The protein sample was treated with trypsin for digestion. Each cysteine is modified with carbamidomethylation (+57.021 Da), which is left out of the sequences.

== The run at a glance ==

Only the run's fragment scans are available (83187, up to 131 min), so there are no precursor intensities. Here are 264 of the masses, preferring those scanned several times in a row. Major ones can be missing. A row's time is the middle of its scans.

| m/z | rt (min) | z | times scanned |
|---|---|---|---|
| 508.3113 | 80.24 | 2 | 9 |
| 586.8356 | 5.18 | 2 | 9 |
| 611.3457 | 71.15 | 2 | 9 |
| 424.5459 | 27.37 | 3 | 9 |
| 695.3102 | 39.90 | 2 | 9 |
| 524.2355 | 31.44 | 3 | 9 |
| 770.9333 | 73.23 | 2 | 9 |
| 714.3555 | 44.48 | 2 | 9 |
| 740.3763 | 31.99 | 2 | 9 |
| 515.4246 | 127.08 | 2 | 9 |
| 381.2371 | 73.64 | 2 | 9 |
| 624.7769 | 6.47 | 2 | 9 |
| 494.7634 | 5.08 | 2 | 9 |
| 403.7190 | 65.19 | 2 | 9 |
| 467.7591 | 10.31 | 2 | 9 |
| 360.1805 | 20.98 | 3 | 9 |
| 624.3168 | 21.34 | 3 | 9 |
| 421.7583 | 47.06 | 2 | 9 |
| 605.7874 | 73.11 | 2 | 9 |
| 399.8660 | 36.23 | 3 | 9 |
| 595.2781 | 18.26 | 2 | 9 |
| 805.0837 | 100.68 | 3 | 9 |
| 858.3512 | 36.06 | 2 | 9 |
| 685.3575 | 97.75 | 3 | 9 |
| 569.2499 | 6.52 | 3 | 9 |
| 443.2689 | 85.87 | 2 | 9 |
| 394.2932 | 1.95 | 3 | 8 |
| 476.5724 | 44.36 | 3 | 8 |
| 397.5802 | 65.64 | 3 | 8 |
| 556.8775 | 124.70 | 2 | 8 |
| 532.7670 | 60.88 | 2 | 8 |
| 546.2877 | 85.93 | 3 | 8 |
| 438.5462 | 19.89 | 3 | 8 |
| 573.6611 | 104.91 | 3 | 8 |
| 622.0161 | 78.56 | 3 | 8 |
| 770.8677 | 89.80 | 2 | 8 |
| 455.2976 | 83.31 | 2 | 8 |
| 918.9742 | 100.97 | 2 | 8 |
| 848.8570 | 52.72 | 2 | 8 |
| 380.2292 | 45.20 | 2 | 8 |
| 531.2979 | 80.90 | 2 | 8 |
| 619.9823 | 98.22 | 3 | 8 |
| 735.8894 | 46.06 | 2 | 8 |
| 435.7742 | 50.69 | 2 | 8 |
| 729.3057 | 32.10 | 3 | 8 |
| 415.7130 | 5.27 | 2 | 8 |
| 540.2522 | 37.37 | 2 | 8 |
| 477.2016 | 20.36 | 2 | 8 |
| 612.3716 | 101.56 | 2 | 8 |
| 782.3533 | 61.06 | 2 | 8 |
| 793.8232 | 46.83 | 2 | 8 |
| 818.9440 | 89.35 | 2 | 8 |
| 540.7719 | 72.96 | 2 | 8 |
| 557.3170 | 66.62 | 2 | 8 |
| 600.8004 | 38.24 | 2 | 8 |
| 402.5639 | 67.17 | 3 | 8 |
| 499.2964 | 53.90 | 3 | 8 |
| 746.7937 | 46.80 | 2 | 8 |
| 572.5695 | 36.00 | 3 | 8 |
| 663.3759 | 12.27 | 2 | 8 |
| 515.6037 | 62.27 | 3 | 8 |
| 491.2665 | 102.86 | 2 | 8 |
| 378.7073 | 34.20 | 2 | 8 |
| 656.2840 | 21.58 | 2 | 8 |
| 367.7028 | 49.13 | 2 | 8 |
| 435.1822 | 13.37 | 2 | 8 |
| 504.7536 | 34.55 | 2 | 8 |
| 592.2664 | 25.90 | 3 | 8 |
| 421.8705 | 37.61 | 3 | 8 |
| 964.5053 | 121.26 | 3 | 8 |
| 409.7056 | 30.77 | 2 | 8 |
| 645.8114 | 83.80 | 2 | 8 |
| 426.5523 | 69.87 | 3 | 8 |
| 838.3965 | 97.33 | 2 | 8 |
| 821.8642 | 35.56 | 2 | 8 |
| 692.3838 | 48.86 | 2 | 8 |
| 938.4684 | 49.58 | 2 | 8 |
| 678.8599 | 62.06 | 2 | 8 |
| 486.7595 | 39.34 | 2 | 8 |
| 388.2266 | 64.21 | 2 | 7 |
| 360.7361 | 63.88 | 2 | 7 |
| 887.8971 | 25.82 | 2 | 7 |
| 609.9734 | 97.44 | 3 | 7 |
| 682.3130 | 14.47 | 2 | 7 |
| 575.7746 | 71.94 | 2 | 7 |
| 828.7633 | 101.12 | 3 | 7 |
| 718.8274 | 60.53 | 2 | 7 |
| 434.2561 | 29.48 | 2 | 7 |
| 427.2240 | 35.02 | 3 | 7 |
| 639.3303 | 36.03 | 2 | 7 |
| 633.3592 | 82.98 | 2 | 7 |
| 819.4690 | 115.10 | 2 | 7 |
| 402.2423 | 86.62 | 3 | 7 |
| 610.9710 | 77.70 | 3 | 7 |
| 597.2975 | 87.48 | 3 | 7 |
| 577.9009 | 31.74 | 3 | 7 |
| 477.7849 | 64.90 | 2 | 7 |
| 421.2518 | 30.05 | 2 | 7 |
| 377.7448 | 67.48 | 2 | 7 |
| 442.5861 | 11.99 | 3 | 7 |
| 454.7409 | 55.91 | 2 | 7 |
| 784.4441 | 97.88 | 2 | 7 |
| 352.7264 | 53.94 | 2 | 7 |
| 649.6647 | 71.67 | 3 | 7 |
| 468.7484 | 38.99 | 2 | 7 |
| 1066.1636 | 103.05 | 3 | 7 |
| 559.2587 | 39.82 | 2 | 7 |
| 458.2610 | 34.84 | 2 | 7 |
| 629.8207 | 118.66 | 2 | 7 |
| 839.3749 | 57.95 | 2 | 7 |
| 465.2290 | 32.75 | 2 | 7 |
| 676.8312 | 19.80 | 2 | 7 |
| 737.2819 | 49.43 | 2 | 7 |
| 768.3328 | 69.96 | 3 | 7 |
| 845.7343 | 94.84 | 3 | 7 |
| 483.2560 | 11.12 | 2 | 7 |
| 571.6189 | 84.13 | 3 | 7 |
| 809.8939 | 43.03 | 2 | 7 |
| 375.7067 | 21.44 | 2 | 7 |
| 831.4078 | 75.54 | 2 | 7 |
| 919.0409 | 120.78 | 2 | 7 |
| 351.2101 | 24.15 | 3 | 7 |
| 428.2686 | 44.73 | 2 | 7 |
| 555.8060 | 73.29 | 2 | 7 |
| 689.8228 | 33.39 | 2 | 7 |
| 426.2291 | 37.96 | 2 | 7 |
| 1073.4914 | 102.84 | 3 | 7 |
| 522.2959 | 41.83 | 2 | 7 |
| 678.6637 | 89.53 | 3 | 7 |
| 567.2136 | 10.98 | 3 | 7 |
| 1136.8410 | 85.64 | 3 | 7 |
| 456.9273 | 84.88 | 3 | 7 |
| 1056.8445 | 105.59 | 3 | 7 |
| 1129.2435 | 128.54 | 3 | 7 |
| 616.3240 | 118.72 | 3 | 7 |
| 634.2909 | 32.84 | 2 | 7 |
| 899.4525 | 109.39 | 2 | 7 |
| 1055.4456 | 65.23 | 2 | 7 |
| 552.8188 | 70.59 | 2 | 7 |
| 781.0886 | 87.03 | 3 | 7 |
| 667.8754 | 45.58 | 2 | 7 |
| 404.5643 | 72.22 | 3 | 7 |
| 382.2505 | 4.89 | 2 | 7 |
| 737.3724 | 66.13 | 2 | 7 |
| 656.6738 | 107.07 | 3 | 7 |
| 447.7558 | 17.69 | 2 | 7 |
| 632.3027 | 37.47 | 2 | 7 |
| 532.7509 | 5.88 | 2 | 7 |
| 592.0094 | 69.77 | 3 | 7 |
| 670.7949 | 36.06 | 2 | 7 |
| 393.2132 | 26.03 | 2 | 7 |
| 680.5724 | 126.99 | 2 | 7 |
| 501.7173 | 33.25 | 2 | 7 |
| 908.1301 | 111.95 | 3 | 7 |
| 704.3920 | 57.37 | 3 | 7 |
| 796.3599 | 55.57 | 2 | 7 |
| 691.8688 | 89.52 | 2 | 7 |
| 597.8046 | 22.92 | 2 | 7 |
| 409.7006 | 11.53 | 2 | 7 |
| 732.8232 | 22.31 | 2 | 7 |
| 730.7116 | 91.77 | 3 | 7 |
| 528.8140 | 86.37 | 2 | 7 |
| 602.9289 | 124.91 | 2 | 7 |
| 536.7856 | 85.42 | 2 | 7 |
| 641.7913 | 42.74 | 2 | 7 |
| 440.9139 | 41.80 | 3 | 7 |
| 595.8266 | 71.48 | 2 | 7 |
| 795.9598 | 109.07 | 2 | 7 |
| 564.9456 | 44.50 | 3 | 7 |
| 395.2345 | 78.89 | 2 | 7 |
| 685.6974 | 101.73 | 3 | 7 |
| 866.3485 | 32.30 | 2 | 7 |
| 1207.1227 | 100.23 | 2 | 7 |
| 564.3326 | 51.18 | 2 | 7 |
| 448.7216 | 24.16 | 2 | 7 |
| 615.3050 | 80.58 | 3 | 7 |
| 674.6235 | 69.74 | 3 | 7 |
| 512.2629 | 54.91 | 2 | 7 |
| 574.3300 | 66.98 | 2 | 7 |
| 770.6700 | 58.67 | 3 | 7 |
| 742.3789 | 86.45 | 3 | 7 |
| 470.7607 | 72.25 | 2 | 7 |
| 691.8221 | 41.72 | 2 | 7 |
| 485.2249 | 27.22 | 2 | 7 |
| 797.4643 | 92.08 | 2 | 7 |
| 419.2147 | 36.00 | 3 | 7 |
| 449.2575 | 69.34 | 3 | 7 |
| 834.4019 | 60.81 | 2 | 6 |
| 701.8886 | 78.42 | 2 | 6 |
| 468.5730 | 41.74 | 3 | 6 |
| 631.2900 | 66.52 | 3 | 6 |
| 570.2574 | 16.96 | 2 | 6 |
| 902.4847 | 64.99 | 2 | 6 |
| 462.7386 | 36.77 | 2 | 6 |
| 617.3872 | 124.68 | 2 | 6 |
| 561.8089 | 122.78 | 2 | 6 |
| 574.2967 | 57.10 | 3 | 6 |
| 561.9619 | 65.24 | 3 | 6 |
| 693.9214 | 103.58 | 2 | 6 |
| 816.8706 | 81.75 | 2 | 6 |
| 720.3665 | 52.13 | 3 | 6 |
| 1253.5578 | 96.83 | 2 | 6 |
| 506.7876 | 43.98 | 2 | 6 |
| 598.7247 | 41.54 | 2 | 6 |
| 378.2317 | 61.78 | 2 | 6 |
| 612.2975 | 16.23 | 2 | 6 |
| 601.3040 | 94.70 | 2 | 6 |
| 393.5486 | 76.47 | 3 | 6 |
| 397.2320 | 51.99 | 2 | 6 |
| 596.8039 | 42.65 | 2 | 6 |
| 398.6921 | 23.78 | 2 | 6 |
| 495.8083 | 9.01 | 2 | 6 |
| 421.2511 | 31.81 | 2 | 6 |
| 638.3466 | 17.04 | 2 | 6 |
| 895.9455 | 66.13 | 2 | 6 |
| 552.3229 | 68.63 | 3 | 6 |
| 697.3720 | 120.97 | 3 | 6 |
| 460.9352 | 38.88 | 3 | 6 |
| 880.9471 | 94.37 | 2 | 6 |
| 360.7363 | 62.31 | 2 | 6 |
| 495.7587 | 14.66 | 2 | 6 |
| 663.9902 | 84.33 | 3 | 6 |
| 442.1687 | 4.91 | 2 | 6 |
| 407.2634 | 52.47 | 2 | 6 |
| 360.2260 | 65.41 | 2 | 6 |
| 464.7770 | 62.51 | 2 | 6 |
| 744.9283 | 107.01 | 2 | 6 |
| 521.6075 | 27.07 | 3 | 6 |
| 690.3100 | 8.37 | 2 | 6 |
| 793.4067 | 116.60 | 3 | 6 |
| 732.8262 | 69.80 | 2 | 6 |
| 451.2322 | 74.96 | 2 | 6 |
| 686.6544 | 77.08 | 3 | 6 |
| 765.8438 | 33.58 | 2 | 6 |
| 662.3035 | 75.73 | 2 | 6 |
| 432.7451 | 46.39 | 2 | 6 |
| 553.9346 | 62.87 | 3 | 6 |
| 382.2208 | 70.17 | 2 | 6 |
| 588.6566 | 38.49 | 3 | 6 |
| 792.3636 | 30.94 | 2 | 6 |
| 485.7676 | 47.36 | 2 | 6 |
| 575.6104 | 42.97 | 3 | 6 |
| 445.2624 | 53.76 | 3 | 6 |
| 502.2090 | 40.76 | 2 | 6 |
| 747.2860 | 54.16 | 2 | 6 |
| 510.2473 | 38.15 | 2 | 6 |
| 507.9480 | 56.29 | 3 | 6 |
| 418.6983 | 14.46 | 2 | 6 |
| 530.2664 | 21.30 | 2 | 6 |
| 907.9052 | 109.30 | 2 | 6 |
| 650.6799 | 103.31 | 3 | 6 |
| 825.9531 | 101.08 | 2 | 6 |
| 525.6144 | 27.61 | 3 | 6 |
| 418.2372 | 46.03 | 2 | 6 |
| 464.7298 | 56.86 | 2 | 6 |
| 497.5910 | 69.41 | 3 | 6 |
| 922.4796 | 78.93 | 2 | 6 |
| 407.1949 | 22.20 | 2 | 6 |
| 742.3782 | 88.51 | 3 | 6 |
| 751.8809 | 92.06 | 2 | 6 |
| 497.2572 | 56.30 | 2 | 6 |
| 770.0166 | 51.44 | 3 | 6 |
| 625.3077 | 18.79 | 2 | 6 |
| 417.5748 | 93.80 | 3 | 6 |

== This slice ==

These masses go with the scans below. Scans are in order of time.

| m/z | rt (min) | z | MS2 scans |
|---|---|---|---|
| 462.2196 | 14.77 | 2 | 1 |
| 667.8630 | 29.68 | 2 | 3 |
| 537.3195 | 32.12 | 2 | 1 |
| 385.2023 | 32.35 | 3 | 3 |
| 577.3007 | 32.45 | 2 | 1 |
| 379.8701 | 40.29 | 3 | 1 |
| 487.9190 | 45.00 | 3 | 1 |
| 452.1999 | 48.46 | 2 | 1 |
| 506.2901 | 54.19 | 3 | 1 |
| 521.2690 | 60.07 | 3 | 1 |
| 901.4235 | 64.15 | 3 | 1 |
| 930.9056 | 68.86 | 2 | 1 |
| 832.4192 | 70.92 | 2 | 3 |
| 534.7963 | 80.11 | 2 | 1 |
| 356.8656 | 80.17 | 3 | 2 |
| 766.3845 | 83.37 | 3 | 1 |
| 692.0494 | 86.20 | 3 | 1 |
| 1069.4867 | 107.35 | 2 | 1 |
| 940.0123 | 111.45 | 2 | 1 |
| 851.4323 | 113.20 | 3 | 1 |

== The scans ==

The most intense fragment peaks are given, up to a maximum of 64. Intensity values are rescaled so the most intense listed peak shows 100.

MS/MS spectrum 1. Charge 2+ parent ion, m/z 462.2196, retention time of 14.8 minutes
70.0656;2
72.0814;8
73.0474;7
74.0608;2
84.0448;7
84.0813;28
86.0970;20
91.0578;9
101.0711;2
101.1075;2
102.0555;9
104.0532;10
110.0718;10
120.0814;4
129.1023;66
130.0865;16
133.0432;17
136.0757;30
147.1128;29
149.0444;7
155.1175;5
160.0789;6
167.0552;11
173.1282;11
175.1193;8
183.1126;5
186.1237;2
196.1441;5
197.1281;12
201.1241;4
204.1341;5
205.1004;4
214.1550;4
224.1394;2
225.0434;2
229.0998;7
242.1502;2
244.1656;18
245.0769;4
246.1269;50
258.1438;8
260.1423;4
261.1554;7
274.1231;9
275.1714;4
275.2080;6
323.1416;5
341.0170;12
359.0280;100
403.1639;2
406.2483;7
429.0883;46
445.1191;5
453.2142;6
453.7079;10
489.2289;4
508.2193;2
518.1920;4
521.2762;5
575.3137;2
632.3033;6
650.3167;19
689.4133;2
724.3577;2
Best match: CLEDMKK
Est. probability: 99%
Peak assignments:
  84.0448 imm. E-H2O
  84.0813 imm. K-NH3
  86.0970 imm. L/I
  101.1075 imm. K
  102.0555 imm. E
  104.0532 imm. M
  129.1023 y1-H2O
  130.0865 y1-NH3
  133.0432 a1
  147.1128 y1
  246.1269 a2
  274.1231 b2
  275.2080 y2
  403.1639 b3
  406.2483 y3
  453.2142 precursor-H2O^2+
  453.7079 precursor-NH3^2+
  518.1920 b4
  521.2762 y4
  632.3033 y5-H2O
  650.3167 y5

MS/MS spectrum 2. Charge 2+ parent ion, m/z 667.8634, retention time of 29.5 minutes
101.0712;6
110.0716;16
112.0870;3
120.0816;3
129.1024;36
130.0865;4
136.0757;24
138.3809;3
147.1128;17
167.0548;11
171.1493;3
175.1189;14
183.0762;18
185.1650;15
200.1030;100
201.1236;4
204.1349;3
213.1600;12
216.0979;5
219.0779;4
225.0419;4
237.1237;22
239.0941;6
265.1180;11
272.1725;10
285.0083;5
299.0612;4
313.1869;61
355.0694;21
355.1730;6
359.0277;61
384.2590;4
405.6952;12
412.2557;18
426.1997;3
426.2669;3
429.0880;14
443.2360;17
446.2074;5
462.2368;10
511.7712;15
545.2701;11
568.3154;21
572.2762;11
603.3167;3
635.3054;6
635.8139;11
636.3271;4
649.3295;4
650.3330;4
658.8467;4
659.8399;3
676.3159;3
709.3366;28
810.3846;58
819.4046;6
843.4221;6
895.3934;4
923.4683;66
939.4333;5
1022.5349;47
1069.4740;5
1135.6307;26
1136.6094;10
Best match: AQIVLTHEGNPR
Est. probability: 99%
Peak assignments:
  101.0712 imm. Q
  110.0716 imm. H
  112.0870 imm. R-NH3
  175.1189 y1
  183.0762 b2-NH3
  185.1650 internal IV-CO
  200.1030 b2
  213.1600 internal IV
  272.1725 y2
  313.1869 b3
  355.1730 y6^2+
  384.2590 a4
  405.6952 y7^2+
  412.2557 b4
  443.2360 y4
  462.2368 y8^2+
  511.7712 y9^2+
  568.3154 y10^2+
  572.2762 y5
  709.3366 y6
  810.3846 y7
  923.4683 y8
  1022.5349 y9
  1135.6307 y10

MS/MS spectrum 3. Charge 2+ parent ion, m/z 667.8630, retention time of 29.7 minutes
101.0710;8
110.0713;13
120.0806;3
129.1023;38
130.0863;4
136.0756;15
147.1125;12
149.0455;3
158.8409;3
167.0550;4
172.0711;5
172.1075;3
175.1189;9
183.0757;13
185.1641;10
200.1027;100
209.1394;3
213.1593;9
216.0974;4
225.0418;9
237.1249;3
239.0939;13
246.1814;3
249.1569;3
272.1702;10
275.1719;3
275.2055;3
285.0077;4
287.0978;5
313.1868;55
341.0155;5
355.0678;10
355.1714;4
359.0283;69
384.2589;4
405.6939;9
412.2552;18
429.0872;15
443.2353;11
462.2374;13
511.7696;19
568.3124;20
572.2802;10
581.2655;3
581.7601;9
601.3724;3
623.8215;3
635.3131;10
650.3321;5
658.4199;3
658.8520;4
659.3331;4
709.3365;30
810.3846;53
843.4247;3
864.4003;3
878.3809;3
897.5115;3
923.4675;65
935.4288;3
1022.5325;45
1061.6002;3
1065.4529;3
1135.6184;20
The same precursor as scan 2 and at about the same time. Shared peaks include that scan's y7, y7^2+, y8, y8^2+, y9, y9^2+, y10 and y10^2+.
Best match: AQIVLTHEGNPR
Est. probability: 99%
Peak assignments:
  101.0710 imm. Q
  110.0713 imm. H
  172.0711 internal GN
  172.1075 a2
  175.1189 y1
  183.0757 b2-NH3
  185.1641 internal IV-CO
  200.1027 b2
  213.1593 internal IV
  272.1702 y2
  313.1868 b3
  355.1714 y6^2+
  384.2589 a4
  405.6939 y7^2+
  412.2552 b4
  443.2353 y4
  462.2374 y8^2+
  511.7696 y9^2+
  568.3124 y10^2+
  572.2802 y5
  658.8520 precursor-H2O^2+
  709.3365 y6
  810.3846 y7
  923.4675 y8
  1022.5325 y9
  1135.6184 y10

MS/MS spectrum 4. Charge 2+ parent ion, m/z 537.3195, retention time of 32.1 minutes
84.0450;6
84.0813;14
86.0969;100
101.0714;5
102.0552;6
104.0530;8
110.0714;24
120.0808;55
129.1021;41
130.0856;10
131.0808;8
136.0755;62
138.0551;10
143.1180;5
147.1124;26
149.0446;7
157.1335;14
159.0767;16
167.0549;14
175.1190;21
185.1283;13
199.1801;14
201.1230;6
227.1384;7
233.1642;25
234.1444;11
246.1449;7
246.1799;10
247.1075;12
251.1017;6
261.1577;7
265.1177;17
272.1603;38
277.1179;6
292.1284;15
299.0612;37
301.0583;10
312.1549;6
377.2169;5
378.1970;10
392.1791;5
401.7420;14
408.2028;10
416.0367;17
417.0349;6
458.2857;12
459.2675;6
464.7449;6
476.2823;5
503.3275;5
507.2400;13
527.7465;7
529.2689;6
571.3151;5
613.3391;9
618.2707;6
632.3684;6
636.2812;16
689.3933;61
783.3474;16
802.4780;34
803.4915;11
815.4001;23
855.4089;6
Best match: SAIIGESIKR
Est. probability: 99%
Peak assignments:
  84.0450 imm. E-H2O
  84.0813 imm. K-NH3
  86.0969 imm. L/I
  102.0552 imm. E
  131.0808 a2
  159.0767 b2
  175.1190 y1
  272.1603 b3
  401.7420 y7^2+
  458.2857 y8^2+
  503.3275 y4
  571.3151 b6
  632.3684 y5
  689.3933 y6
  802.4780 y7

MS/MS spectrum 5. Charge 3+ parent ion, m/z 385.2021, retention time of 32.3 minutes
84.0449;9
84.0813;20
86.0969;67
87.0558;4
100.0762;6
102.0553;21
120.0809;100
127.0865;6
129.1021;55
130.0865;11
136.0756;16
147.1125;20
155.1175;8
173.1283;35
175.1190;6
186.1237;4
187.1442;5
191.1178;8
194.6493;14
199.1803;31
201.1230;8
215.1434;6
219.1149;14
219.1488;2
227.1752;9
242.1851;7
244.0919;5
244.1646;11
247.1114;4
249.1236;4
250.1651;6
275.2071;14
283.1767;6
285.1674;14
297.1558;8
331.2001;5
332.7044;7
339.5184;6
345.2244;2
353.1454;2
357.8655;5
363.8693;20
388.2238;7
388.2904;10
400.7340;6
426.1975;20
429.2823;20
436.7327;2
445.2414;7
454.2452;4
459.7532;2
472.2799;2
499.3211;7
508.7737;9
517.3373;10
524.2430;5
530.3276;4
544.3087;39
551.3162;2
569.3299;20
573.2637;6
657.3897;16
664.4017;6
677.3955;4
Best match: M[+15.9949]VNEFEIKK
Est. probability: 99%
Peak assignments:
  84.0449 imm. E-H2O
  84.0813 imm. K-NH3
  86.0969 imm. L/I
  87.0558 imm. N
  102.0553 imm. E
  120.0809 imm. F
  129.1021 y1-H2O
  130.0865 y1-NH3
  147.1125 y1
  194.6493 y3^2+
  219.1149 a2
  247.1114 b2
  250.1651 y4-H2O^2+
  275.2071 y2
  297.1558 b3-CH4SO
  332.7044 y5^2+
  363.8693 precursor-CH4SO^3+
  388.2238 y6-H2O^2+
  388.2904 y3
  426.1975 b4-CH4SO
  445.2414 y7-H2O^2+
  454.2452 y7^2+
  499.3211 y4-H2O
  517.3373 y4
  573.2637 b5-CH4SO
  664.4017 y5

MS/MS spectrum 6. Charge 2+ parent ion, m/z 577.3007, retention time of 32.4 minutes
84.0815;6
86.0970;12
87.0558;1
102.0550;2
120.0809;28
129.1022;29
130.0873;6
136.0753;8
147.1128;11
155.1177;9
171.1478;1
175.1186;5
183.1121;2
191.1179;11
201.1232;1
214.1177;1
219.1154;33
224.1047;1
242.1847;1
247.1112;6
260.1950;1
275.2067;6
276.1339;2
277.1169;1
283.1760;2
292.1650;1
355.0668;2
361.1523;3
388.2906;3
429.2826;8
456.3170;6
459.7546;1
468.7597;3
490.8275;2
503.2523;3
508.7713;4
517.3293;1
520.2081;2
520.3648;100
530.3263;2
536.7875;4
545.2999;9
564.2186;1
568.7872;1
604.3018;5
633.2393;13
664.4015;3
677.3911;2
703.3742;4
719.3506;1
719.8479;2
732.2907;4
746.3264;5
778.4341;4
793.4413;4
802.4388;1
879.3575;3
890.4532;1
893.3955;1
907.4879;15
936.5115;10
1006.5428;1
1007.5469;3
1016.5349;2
The same neutral mass as scan 5, in a different charge state and at about the same time. Shared peaks include that scan's b2, y1, y2, y3, y4 and y5.
Best match: M[+15.9949]VNEFEIKK
Est. probability: 99%
Peak assignments:
  84.0815 imm. K-NH3
  86.0970 imm. L/I
  87.0558 imm. N
  102.0550 imm. E
  120.0809 imm. F
  129.1022 y1-H2O
  130.0873 y1-NH3
  147.1128 y1
  183.1121 b2-CH4SO
  219.1154 a2
  247.1112 b2
  275.2067 y2
  361.1523 b3
  388.2906 y3
  517.3293 y4
  545.2999 precursor-CH4SO^2+
  568.7872 precursor-NH3^2+
  664.4015 y5
  793.4413 y6
  890.4532 y7-NH3
  907.4879 y7
  1006.5428 y8

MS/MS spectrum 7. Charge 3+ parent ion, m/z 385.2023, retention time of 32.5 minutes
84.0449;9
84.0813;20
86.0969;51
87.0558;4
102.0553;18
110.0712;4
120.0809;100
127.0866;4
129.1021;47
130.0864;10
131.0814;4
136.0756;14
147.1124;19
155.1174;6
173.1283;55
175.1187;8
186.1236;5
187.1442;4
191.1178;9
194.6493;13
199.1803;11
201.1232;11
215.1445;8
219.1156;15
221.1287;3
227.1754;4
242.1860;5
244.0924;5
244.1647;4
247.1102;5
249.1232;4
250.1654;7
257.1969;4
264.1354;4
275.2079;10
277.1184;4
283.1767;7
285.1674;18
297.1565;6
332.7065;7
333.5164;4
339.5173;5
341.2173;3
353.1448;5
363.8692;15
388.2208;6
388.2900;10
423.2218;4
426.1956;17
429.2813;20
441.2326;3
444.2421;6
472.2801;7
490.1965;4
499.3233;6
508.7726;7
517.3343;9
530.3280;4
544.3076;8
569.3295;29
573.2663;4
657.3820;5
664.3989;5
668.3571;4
Same precursor as scan 5 and at about the same time. Shared peaks include that scan's b2, y1, y2, y3, y3^2+, y4, y5 and y5^2+.
Best match: M[+15.9949]VNEFEIKK
Est. probability: 99%
Peak assignments:
  84.0449 imm. E-H2O
  84.0813 imm. K-NH3
  86.0969 imm. L/I
  87.0558 imm. N
  102.0553 imm. E
  120.0809 imm. F
  129.1021 y1-H2O
  130.0864 y1-NH3
  147.1124 y1
  194.6493 y3^2+
  219.1156 a2
  247.1102 b2
  250.1654 y4-H2O^2+
  257.1969 y2-H2O
  275.2079 y2
  297.1565 b3-CH4SO
  332.7065 y5^2+
  363.8692 precursor-CH4SO^3+
  388.2208 y6-H2O^2+
  388.2900 y3
  426.1956 b4-CH4SO
  490.1965 b4
  499.3233 y4-H2O
  517.3343 y4
  573.2663 b5-CH4SO
  664.3989 y5

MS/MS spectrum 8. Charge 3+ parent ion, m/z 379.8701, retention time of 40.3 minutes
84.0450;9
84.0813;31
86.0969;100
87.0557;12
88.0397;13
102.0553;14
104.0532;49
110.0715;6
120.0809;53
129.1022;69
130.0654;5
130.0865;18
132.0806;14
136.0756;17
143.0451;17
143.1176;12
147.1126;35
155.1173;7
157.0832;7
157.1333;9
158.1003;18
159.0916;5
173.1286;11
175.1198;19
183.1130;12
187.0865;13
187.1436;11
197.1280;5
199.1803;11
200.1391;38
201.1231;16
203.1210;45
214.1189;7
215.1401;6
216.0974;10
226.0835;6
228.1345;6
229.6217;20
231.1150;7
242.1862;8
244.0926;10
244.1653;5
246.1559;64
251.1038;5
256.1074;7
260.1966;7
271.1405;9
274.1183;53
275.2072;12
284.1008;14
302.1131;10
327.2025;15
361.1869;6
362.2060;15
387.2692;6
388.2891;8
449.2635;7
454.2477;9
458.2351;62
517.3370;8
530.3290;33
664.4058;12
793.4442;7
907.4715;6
Against scan 5, this peptide measures about 16.00 Da lighter. Shared peaks include scan 5's y1, y2, y3, y4, y5 and y7^2+. Moved by the same mass: that scan's b2 to 231.1150.
Best match: MVNEFEIKK
Est. probability: 99%
Peak assignments:
  84.0450 imm. E-H2O
  84.0813 imm. K-NH3
  86.0969 imm. L/I
  87.0557 imm. N
  102.0553 imm. E
  104.0532 imm. M
  120.0809 imm. F
  129.1022 y1-H2O
  130.0865 y1-NH3
  147.1126 y1
  203.1210 a2
  231.1150 b2
  275.2072 y2
  388.2891 y3
  454.2477 y7^2+
  517.3370 y4
  664.4058 y5
  793.4442 y6
  907.4715 y7

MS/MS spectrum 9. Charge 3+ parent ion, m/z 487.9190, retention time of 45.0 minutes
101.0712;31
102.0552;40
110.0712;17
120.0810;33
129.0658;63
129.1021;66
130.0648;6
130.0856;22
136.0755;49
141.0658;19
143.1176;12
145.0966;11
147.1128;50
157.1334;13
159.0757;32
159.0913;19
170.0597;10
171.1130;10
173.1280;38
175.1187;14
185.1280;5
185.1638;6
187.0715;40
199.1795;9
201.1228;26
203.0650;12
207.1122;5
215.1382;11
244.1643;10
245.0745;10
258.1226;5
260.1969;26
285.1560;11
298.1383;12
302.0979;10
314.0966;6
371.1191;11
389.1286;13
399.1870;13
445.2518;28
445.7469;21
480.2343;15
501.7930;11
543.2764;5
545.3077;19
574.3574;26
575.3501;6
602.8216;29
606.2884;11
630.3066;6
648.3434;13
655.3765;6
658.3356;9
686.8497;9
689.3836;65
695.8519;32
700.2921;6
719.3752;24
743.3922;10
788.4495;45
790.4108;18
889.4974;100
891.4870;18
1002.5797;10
Best match: AGEDSITVDGKEIK
Est. probability: 99%
Peak assignments:
  101.0712 a2
  102.0552 imm. E
  129.0658 b2
  129.1021 y1-H2O
  130.0856 y1-NH3
  147.1128 y1
  159.0757 internal GE-CO
  173.1280 internal SI-CO
  187.0715 internal GE
  201.1228 internal SI
  203.0650 internal DS
  215.1382 internal IT
  245.0745 internal ED
  260.1969 y2
  302.0979 internal GED
  389.1286 internal GEDS
  445.2518 y8^2+
  501.7930 y9^2+
  545.3077 y10^2+
  574.3574 y5
  602.8216 y11^2+
  658.3356 y12-H2O^2+
  686.8497 y13-H2O^2+
  689.3836 y6
  695.8519 y13^2+
  788.4495 y7
  889.4974 y8
  1002.5797 y9

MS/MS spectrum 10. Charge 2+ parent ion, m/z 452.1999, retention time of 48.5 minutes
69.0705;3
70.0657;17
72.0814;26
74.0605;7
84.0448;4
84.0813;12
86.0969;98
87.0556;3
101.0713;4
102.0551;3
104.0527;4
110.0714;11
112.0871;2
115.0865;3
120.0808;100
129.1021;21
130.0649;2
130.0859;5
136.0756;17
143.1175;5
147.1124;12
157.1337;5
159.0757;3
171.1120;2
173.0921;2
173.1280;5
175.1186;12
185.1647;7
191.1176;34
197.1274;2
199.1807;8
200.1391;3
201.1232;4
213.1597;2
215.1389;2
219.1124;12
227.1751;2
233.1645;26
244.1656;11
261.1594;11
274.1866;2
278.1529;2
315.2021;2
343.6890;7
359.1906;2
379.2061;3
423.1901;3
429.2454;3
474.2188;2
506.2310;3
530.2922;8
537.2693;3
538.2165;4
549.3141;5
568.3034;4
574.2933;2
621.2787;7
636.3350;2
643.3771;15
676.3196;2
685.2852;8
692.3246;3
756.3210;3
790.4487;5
Best match: FAFDM[+15.9949]EK
Est. probability: 99%
Peak assignments:
  84.0448 imm. E-H2O
  84.0813 imm. K-NH3
  102.0551 imm. E
  104.0527 imm. M
  120.0808 imm. F
  129.1021 y1-H2O
  130.0859 y1-NH3
  147.1124 y1
  191.1176 a2
  219.1124 b2
  359.1906 y3-CH4SO
  423.1901 y3
  474.2188 y4-CH4SO
  538.2165 y4
  685.2852 y5
  692.3246 y6-CH4SO
  756.3210 y6

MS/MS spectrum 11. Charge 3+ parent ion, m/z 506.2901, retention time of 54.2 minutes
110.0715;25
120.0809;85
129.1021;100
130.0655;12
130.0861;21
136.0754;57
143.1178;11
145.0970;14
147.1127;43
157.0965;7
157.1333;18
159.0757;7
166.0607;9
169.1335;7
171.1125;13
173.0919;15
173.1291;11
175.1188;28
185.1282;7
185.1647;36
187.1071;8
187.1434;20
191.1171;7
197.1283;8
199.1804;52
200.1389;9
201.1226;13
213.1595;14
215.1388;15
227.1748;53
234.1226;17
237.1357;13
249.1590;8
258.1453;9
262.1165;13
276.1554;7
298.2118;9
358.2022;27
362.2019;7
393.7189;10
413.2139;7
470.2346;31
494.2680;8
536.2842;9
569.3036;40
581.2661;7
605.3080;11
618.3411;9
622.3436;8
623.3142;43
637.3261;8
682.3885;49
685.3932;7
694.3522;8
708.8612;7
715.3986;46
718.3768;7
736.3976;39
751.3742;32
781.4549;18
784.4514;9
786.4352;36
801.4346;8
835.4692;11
Best match: no peptide assigned

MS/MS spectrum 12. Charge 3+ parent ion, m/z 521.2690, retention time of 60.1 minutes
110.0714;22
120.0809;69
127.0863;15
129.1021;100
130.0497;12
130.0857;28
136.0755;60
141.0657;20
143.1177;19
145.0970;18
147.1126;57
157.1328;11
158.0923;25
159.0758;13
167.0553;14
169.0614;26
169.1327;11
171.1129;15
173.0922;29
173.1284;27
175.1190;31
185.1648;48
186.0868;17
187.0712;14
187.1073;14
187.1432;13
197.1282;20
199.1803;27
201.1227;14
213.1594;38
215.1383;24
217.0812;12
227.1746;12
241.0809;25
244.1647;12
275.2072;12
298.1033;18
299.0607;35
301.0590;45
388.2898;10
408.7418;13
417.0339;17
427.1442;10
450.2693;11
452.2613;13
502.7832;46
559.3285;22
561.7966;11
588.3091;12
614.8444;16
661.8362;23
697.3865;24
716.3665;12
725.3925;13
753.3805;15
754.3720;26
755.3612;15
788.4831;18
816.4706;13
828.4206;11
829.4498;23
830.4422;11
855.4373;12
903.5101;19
Best match: EGEELTDSAEILKK
Est. probability: 99%
Peak assignments:
  129.1021 y1-H2O
  130.0857 y1-NH3
  147.1126 y1
  159.0758 a2
  169.0614 b2-H2O
  187.0712 b2
  275.2072 y2
  298.1033 b3-H2O
  388.2898 y3
  427.1442 b4-H2O
  452.2613 y8^2+
  502.7832 y9^2+
  559.3285 y10^2+
  614.8444 y11-H2O^2+
  788.4831 y7
  903.5101 y8

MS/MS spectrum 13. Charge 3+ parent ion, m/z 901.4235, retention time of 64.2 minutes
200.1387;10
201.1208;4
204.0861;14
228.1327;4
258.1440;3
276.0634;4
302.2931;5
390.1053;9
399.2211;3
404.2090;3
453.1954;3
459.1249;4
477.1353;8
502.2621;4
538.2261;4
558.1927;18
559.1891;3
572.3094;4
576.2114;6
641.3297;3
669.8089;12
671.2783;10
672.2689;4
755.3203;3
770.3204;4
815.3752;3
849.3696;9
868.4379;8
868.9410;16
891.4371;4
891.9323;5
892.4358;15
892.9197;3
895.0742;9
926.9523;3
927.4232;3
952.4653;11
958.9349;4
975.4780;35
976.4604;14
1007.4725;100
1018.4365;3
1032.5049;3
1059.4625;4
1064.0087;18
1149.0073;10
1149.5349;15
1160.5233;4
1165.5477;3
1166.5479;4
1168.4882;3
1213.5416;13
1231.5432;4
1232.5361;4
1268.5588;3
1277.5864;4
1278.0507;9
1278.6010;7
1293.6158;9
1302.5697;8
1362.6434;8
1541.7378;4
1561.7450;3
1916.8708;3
Best match: NLAAGRPAEFGYDGYDRNLTDEQK with an M+2 precursor
Est. probability: 80%
Peak assignments:
  200.1387 a2
  228.1327 b2
  258.1440 y2-NH3
  404.2090 y3
  502.2621 y8^2+
  669.8089 y11^2+
  849.3696 b16^2+
  895.0742 precursor-NH3^3+
  927.4232 b17^2+
  1059.4625 y18^2+
  1149.0073 b21^2+
  1213.5416 b22^2+
  1268.5588 b23-H2O^2+
  1277.5864 b23^2+
  1293.6158 y23^2+
  1362.6434 b13

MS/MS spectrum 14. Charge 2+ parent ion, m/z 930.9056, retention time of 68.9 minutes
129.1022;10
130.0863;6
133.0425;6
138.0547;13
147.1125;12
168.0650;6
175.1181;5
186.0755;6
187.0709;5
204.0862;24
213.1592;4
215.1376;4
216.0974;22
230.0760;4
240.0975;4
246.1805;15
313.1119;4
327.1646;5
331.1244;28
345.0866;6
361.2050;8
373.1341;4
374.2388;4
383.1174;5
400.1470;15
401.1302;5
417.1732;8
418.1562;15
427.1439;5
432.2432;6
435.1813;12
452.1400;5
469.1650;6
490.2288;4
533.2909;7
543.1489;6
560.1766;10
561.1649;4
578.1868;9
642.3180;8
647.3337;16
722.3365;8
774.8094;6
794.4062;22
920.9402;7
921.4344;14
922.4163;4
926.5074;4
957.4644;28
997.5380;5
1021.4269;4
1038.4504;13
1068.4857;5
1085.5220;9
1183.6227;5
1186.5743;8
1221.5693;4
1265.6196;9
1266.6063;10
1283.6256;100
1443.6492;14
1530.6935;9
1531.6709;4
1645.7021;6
Best match: TNDSCPTQYFNTADVK
Est. probability: 99%
Peak assignments:
  129.1022 y1-H2O
  130.0863 y1-NH3
  133.0425 imm. C(cam)
  147.1125 y1
  187.0709 internal AD
  216.0974 b2
  230.0760 internal ND
  246.1805 y2
  313.1119 b3-H2O
  327.1646 internal PTQ
  331.1244 b3
  361.2050 y3
  400.1470 b4-H2O
  401.1302 b4-NH3
  418.1562 b4
  432.2432 y4
  490.2288 internal PTQY
  533.2909 y5
  560.1766 b5-H2O
  561.1649 b5-NH3
  578.1868 b5
  642.3180 y11^2+
  647.3337 y6
  722.3365 y12^2+
  794.4062 y7
  957.4644 y8
  1085.5220 y9
  1186.5743 y10
  1265.6196 y11-H2O
  1266.6063 y11-NH3
  1283.6256 y11
  1443.6492 y12
  1530.6935 y13
  1645.7021 y14

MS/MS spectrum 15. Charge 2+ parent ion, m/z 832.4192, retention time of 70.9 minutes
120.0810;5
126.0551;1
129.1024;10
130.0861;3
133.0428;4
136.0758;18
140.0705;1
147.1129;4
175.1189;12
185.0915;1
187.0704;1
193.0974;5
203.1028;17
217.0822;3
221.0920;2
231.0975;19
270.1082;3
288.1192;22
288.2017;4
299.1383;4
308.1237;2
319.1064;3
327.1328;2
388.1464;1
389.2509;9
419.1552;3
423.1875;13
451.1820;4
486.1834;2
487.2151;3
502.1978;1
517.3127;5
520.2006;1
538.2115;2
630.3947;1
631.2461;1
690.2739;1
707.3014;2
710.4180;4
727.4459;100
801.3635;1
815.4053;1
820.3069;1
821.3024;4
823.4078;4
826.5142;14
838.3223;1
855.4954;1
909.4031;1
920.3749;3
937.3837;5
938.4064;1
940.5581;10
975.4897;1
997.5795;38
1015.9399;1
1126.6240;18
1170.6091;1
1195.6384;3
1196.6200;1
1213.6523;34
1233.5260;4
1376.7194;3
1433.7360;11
Best match: TEGYSEGNVPLQTLR
Est. probability: 99%
Peak assignments:
  136.0758 imm. Y
  175.1189 y1
  187.0704 internal EG
  193.0974 internal GY-CO
  203.1028 a2
  217.0822 internal SE
  221.0920 internal GY
  231.0975 b2
  270.1082 b3-H2O
  288.1192 b3
  288.2017 y2
  308.1237 internal GYS
  388.1464 internal SEGN
  389.2509 y3
  423.1875 a4
  451.1820 b4
  517.3127 y4
  520.2006 b5-H2O
  538.2115 b5
  630.3947 y5
  710.4180 y6-NH3
  727.4459 y6
  820.3069 b8-H2O
  821.3024 b8-NH3
  823.4078 precursor-H2O^2+
  826.5142 y7
  838.3223 b8
  937.3837 b9
  940.5581 y8
  997.5795 y9
  1126.6240 y10
  1195.6384 y11-H2O
  1196.6200 y11-NH3
  1213.6523 y11
  1376.7194 y12
  1433.7360 y13

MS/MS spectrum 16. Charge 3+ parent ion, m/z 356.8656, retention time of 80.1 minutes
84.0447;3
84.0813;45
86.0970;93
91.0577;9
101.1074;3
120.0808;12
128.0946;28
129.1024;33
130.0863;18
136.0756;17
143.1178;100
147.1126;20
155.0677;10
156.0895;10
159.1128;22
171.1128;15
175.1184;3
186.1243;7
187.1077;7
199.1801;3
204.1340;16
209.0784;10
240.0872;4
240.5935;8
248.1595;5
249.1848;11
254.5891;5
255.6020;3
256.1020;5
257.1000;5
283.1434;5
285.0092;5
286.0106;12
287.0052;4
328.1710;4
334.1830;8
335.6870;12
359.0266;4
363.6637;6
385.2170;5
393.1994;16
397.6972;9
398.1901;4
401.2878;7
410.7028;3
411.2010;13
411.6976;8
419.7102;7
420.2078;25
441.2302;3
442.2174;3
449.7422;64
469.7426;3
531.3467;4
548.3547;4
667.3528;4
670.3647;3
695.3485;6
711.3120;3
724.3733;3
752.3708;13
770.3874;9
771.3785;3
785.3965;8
Best match: GLLDRYFGK
Est. probability: 98%
Peak assignments:
  84.0813 imm. K-NH3
  86.0970 imm. L/I
  101.1074 imm. K
  120.0808 imm. F
  129.1024 y1-H2O
  130.0863 y1-NH3
  136.0756 imm. Y
  143.1178 a2
  147.1126 y1
  171.1128 b2
  186.1243 y2-H2O
  187.1077 y2-NH3
  204.1340 y2
  335.6870 y5^2+
  385.2170 internal LDR
  393.1994 y6^2+
  441.2302 y7-NH3^2+
  449.7422 y7^2+
  670.3647 y5
  785.3965 y6

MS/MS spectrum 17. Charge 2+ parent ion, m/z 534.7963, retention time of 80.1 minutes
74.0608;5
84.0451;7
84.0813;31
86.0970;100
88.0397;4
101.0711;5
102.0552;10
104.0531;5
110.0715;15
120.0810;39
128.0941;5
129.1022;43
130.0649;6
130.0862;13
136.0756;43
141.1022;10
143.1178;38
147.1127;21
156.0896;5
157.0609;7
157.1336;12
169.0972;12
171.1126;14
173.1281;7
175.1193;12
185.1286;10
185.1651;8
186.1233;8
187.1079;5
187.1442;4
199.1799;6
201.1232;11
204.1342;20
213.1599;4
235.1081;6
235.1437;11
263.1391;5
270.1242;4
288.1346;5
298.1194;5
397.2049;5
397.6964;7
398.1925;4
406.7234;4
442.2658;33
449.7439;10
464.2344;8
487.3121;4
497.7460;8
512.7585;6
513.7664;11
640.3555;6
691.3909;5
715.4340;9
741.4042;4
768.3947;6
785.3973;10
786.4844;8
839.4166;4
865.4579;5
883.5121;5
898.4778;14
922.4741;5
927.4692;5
Same neutral mass as scan 16, at another charge and at about the same time. Recurring here: that scan's b2, y1, y2, y6 and y7^2+.
Best match: GLLDRYFGK
Est. probability: 98%
Peak assignments:
  84.0813 imm. K-NH3
  86.0970 imm. L/I
  88.0397 imm. D
  120.0810 imm. F
  129.1022 y1-H2O
  130.0862 y1-NH3
  136.0756 imm. Y
  143.1178 a2
  147.1127 y1
  171.1126 b2
  186.1233 y2-H2O
  187.1079 y2-NH3
  204.1342 y2
  449.7439 y7^2+
  785.3973 y6
  865.4579 b7
  898.4778 y7
  922.4741 b8

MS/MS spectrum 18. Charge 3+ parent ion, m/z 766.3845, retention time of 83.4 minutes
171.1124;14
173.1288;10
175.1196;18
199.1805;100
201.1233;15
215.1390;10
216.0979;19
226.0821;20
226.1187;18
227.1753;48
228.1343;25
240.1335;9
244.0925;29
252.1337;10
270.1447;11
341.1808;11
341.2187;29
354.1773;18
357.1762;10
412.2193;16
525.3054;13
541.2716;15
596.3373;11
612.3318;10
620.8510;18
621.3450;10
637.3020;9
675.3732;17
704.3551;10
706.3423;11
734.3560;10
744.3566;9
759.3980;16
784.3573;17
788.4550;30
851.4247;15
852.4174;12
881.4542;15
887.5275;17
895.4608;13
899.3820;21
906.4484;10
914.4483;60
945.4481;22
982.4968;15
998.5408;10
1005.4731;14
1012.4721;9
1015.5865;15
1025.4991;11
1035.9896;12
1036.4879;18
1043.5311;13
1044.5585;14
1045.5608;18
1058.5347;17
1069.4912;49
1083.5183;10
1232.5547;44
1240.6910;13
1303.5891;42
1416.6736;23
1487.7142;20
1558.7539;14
Best match: IINEPTAAALAYGLDNEHEQK
Est. probability: 99%
Peak assignments:
  171.1124 internal GL
  199.1805 a2
  216.0979 internal NE-CO
  226.0821 internal NE-H2O
  227.1753 b2
  228.1343 internal IN
  244.0925 internal NE
  252.1337 internal PTA-H2O
  270.1447 internal PTA
  341.1808 internal PTAA
  341.2187 b3
  357.1762 internal INE
  412.2193 internal PTAAA
  525.3054 internal PTAAAL
  541.2716 y4
  744.3566 y13^2+
  784.3573 y6
  899.3820 y7
  914.4483 y17^2+
  1012.4721 y8
  1035.9896 y19^2+
  1036.4879 y19^2+ M+1
  1069.4912 y9
  1083.5183 y20-H2O^2+
  1232.5547 y10
  1303.5891 y11
  1416.6736 y12
  1487.7142 y13
  1558.7539 y14

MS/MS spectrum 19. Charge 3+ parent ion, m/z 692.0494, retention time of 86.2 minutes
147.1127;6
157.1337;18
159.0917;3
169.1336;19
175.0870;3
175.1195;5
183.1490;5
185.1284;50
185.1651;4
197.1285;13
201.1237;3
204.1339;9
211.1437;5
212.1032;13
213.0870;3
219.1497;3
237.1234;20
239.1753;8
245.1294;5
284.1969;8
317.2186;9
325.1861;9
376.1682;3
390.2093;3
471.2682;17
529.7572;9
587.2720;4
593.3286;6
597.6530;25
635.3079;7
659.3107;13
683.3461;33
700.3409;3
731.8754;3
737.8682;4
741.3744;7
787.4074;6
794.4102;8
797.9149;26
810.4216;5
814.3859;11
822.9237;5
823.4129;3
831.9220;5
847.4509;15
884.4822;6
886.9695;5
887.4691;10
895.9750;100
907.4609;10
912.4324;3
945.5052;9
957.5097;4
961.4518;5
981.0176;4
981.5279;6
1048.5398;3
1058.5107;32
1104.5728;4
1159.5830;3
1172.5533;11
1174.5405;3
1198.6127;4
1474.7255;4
Best match: LAVPVINDRPDYKFELGK
Est. probability: 99%
Peak assignments:
  147.1127 y1
  157.1337 a2
  169.1336 internal VP-CO
  185.1284 b2
  197.1285 internal VP
  204.1339 y2
  213.0870 internal PD
  284.1969 b3
  317.2186 y3
  593.3286 y5
  597.6530 y15^3+
  741.3744 y12^2+
  797.9149 y13^2+
  847.4509 y14^2+
  884.4822 y7
  886.9695 y15-H2O^2+
  887.4691 y15-NH3^2+
  895.9750 y15^2+
  945.5052 y16^2+

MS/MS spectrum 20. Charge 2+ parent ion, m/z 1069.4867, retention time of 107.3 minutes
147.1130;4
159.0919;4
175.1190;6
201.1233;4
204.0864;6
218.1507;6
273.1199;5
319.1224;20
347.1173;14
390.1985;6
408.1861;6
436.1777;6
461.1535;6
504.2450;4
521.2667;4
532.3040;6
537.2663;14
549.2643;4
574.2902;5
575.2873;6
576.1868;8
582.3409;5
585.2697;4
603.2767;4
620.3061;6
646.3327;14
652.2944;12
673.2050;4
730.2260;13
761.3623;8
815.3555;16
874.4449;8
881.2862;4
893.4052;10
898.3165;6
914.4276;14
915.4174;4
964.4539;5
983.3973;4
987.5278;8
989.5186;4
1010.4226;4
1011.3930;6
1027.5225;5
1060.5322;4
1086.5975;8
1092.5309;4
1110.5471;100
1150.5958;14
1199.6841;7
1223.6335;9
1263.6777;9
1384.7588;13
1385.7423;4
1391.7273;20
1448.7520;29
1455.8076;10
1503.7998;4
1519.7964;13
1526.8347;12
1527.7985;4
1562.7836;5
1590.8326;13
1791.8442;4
Best match: CWNDNGPAIPVVYDFGDAK
Est. probability: 99%
Peak assignments:
  147.1130 y1
  159.0919 imm. W
  201.1233 y2-NH3
  218.1507 y2
  319.1224 a2
  347.1173 b2
  390.1985 y4
  537.2663 y5
  574.2902 internal PVVYD
  576.1868 b4
  652.2944 y6
  673.2050 b5-NH3
  730.2260 b6-NH3
  815.3555 y7
  898.3165 b8-NH3
  914.4276 y8
  1010.4226 b9-H2O
  1011.3930 b9-NH3
  1092.5309 y10-H2O
  1110.5471 y10
  1223.6335 y11
  1391.7273 y13
  1448.7520 y14
  1562.7836 y15
  1791.8442 y17

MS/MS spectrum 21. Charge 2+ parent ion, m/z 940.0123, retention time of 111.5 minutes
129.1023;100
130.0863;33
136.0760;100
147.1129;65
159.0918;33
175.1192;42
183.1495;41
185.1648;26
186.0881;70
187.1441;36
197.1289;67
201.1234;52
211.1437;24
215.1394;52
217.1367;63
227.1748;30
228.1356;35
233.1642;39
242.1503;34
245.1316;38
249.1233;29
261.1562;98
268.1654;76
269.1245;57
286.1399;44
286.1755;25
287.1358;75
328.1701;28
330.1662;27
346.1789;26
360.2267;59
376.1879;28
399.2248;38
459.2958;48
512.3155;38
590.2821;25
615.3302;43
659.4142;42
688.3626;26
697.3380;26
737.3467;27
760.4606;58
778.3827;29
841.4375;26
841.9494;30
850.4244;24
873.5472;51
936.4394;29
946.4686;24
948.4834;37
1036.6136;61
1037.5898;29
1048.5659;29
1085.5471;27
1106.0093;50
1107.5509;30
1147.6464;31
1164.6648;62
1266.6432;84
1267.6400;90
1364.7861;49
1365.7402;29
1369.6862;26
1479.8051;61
Best match: GQTLDSLQYLTSLVVNK
Est. probability: 99%
Peak assignments:
  129.1023 y1-H2O
  130.0863 y1-NH3
  136.0760 imm. Y
  147.1129 y1
  186.0881 b2
  261.1562 y2
  269.1245 b3-H2O
  287.1358 b3
  330.1662 internal TLD
  360.2267 y3
  459.2958 y4
  659.4142 y6
  760.4606 y7
  873.5472 y8
  1036.6136 y9
  1147.6464 y10-NH3
  1164.6648 y10
  1364.7861 y12
  1479.8051 y13

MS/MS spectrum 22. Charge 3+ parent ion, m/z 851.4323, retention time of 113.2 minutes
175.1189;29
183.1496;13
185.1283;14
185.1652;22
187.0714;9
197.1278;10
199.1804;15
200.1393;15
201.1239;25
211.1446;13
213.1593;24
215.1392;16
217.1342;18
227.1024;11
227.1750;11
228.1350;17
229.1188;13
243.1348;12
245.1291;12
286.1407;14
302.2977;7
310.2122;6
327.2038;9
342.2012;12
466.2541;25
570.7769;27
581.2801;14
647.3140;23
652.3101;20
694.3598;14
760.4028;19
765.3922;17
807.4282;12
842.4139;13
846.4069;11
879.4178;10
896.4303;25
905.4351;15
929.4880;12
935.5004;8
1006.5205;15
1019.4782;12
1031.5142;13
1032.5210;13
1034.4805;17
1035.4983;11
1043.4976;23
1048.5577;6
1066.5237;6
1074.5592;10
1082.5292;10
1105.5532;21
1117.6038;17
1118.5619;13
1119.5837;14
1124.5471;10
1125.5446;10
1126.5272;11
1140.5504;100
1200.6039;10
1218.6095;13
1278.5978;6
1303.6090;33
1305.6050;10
Best match: LVLATTTYNASIYPFMNDFITR with an M+1 precursor
Est. probability: 65%
Other possibilities: LVLATTTYN[+0.9840]ASIYPFMNDFITR (25%)
Either deamidation, or the instrument picked a heavier isotope.
Peak assignments (best match):
  175.1189 y1
  185.1652 a2
  213.1593 b2
  570.7769 y9^2+
  652.3101 y10^2+
  765.3922 y6
  896.4303 y7
  1043.4976 y8
  1048.5577 b10
  1118.5619 b11-NH3
  1140.5504 y9
  1303.6090 y10

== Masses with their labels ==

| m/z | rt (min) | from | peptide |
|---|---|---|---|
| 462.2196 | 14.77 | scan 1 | CLEDMKK |
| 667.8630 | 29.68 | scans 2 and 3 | AQIVLTHEGNPR |
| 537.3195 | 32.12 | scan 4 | SAIIGESIKR |
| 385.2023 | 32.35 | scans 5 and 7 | M[+15.9949]VNEFEIKK |
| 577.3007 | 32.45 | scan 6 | M[+15.9949]VNEFEIKK |
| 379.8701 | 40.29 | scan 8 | MVNEFEIKK |
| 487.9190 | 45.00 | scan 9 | AGEDSITVDGKEIK |
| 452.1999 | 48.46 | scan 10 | FAFDM[+15.9949]EK |
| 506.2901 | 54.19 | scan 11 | unlabelled |
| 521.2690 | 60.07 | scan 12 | EGEELTDSAEILKK |
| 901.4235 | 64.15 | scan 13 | NLAAGRPAEFGYDGYDRNLTDEQK with an M+2 precursor (uncertain) |
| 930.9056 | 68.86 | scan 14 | TNDSCPTQYFNTADVK |
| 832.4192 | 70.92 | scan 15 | TEGYSEGNVPLQTLR |
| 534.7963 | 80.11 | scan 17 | GLLDRYFGK |
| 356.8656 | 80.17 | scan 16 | GLLDRYFGK |
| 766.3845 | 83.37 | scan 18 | IINEPTAAALAYGLDNEHEQK |
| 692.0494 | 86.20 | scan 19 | LAVPVINDRPDYKFELGK |
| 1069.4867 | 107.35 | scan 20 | CWNDNGPAIPVVYDFGDAK |
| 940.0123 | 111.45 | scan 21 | GQTLDSLQYLTSLVVNK |
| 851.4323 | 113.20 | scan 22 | LVLATTTYNASIYPFMNDFITR with an M+1 precursor (uncertain) |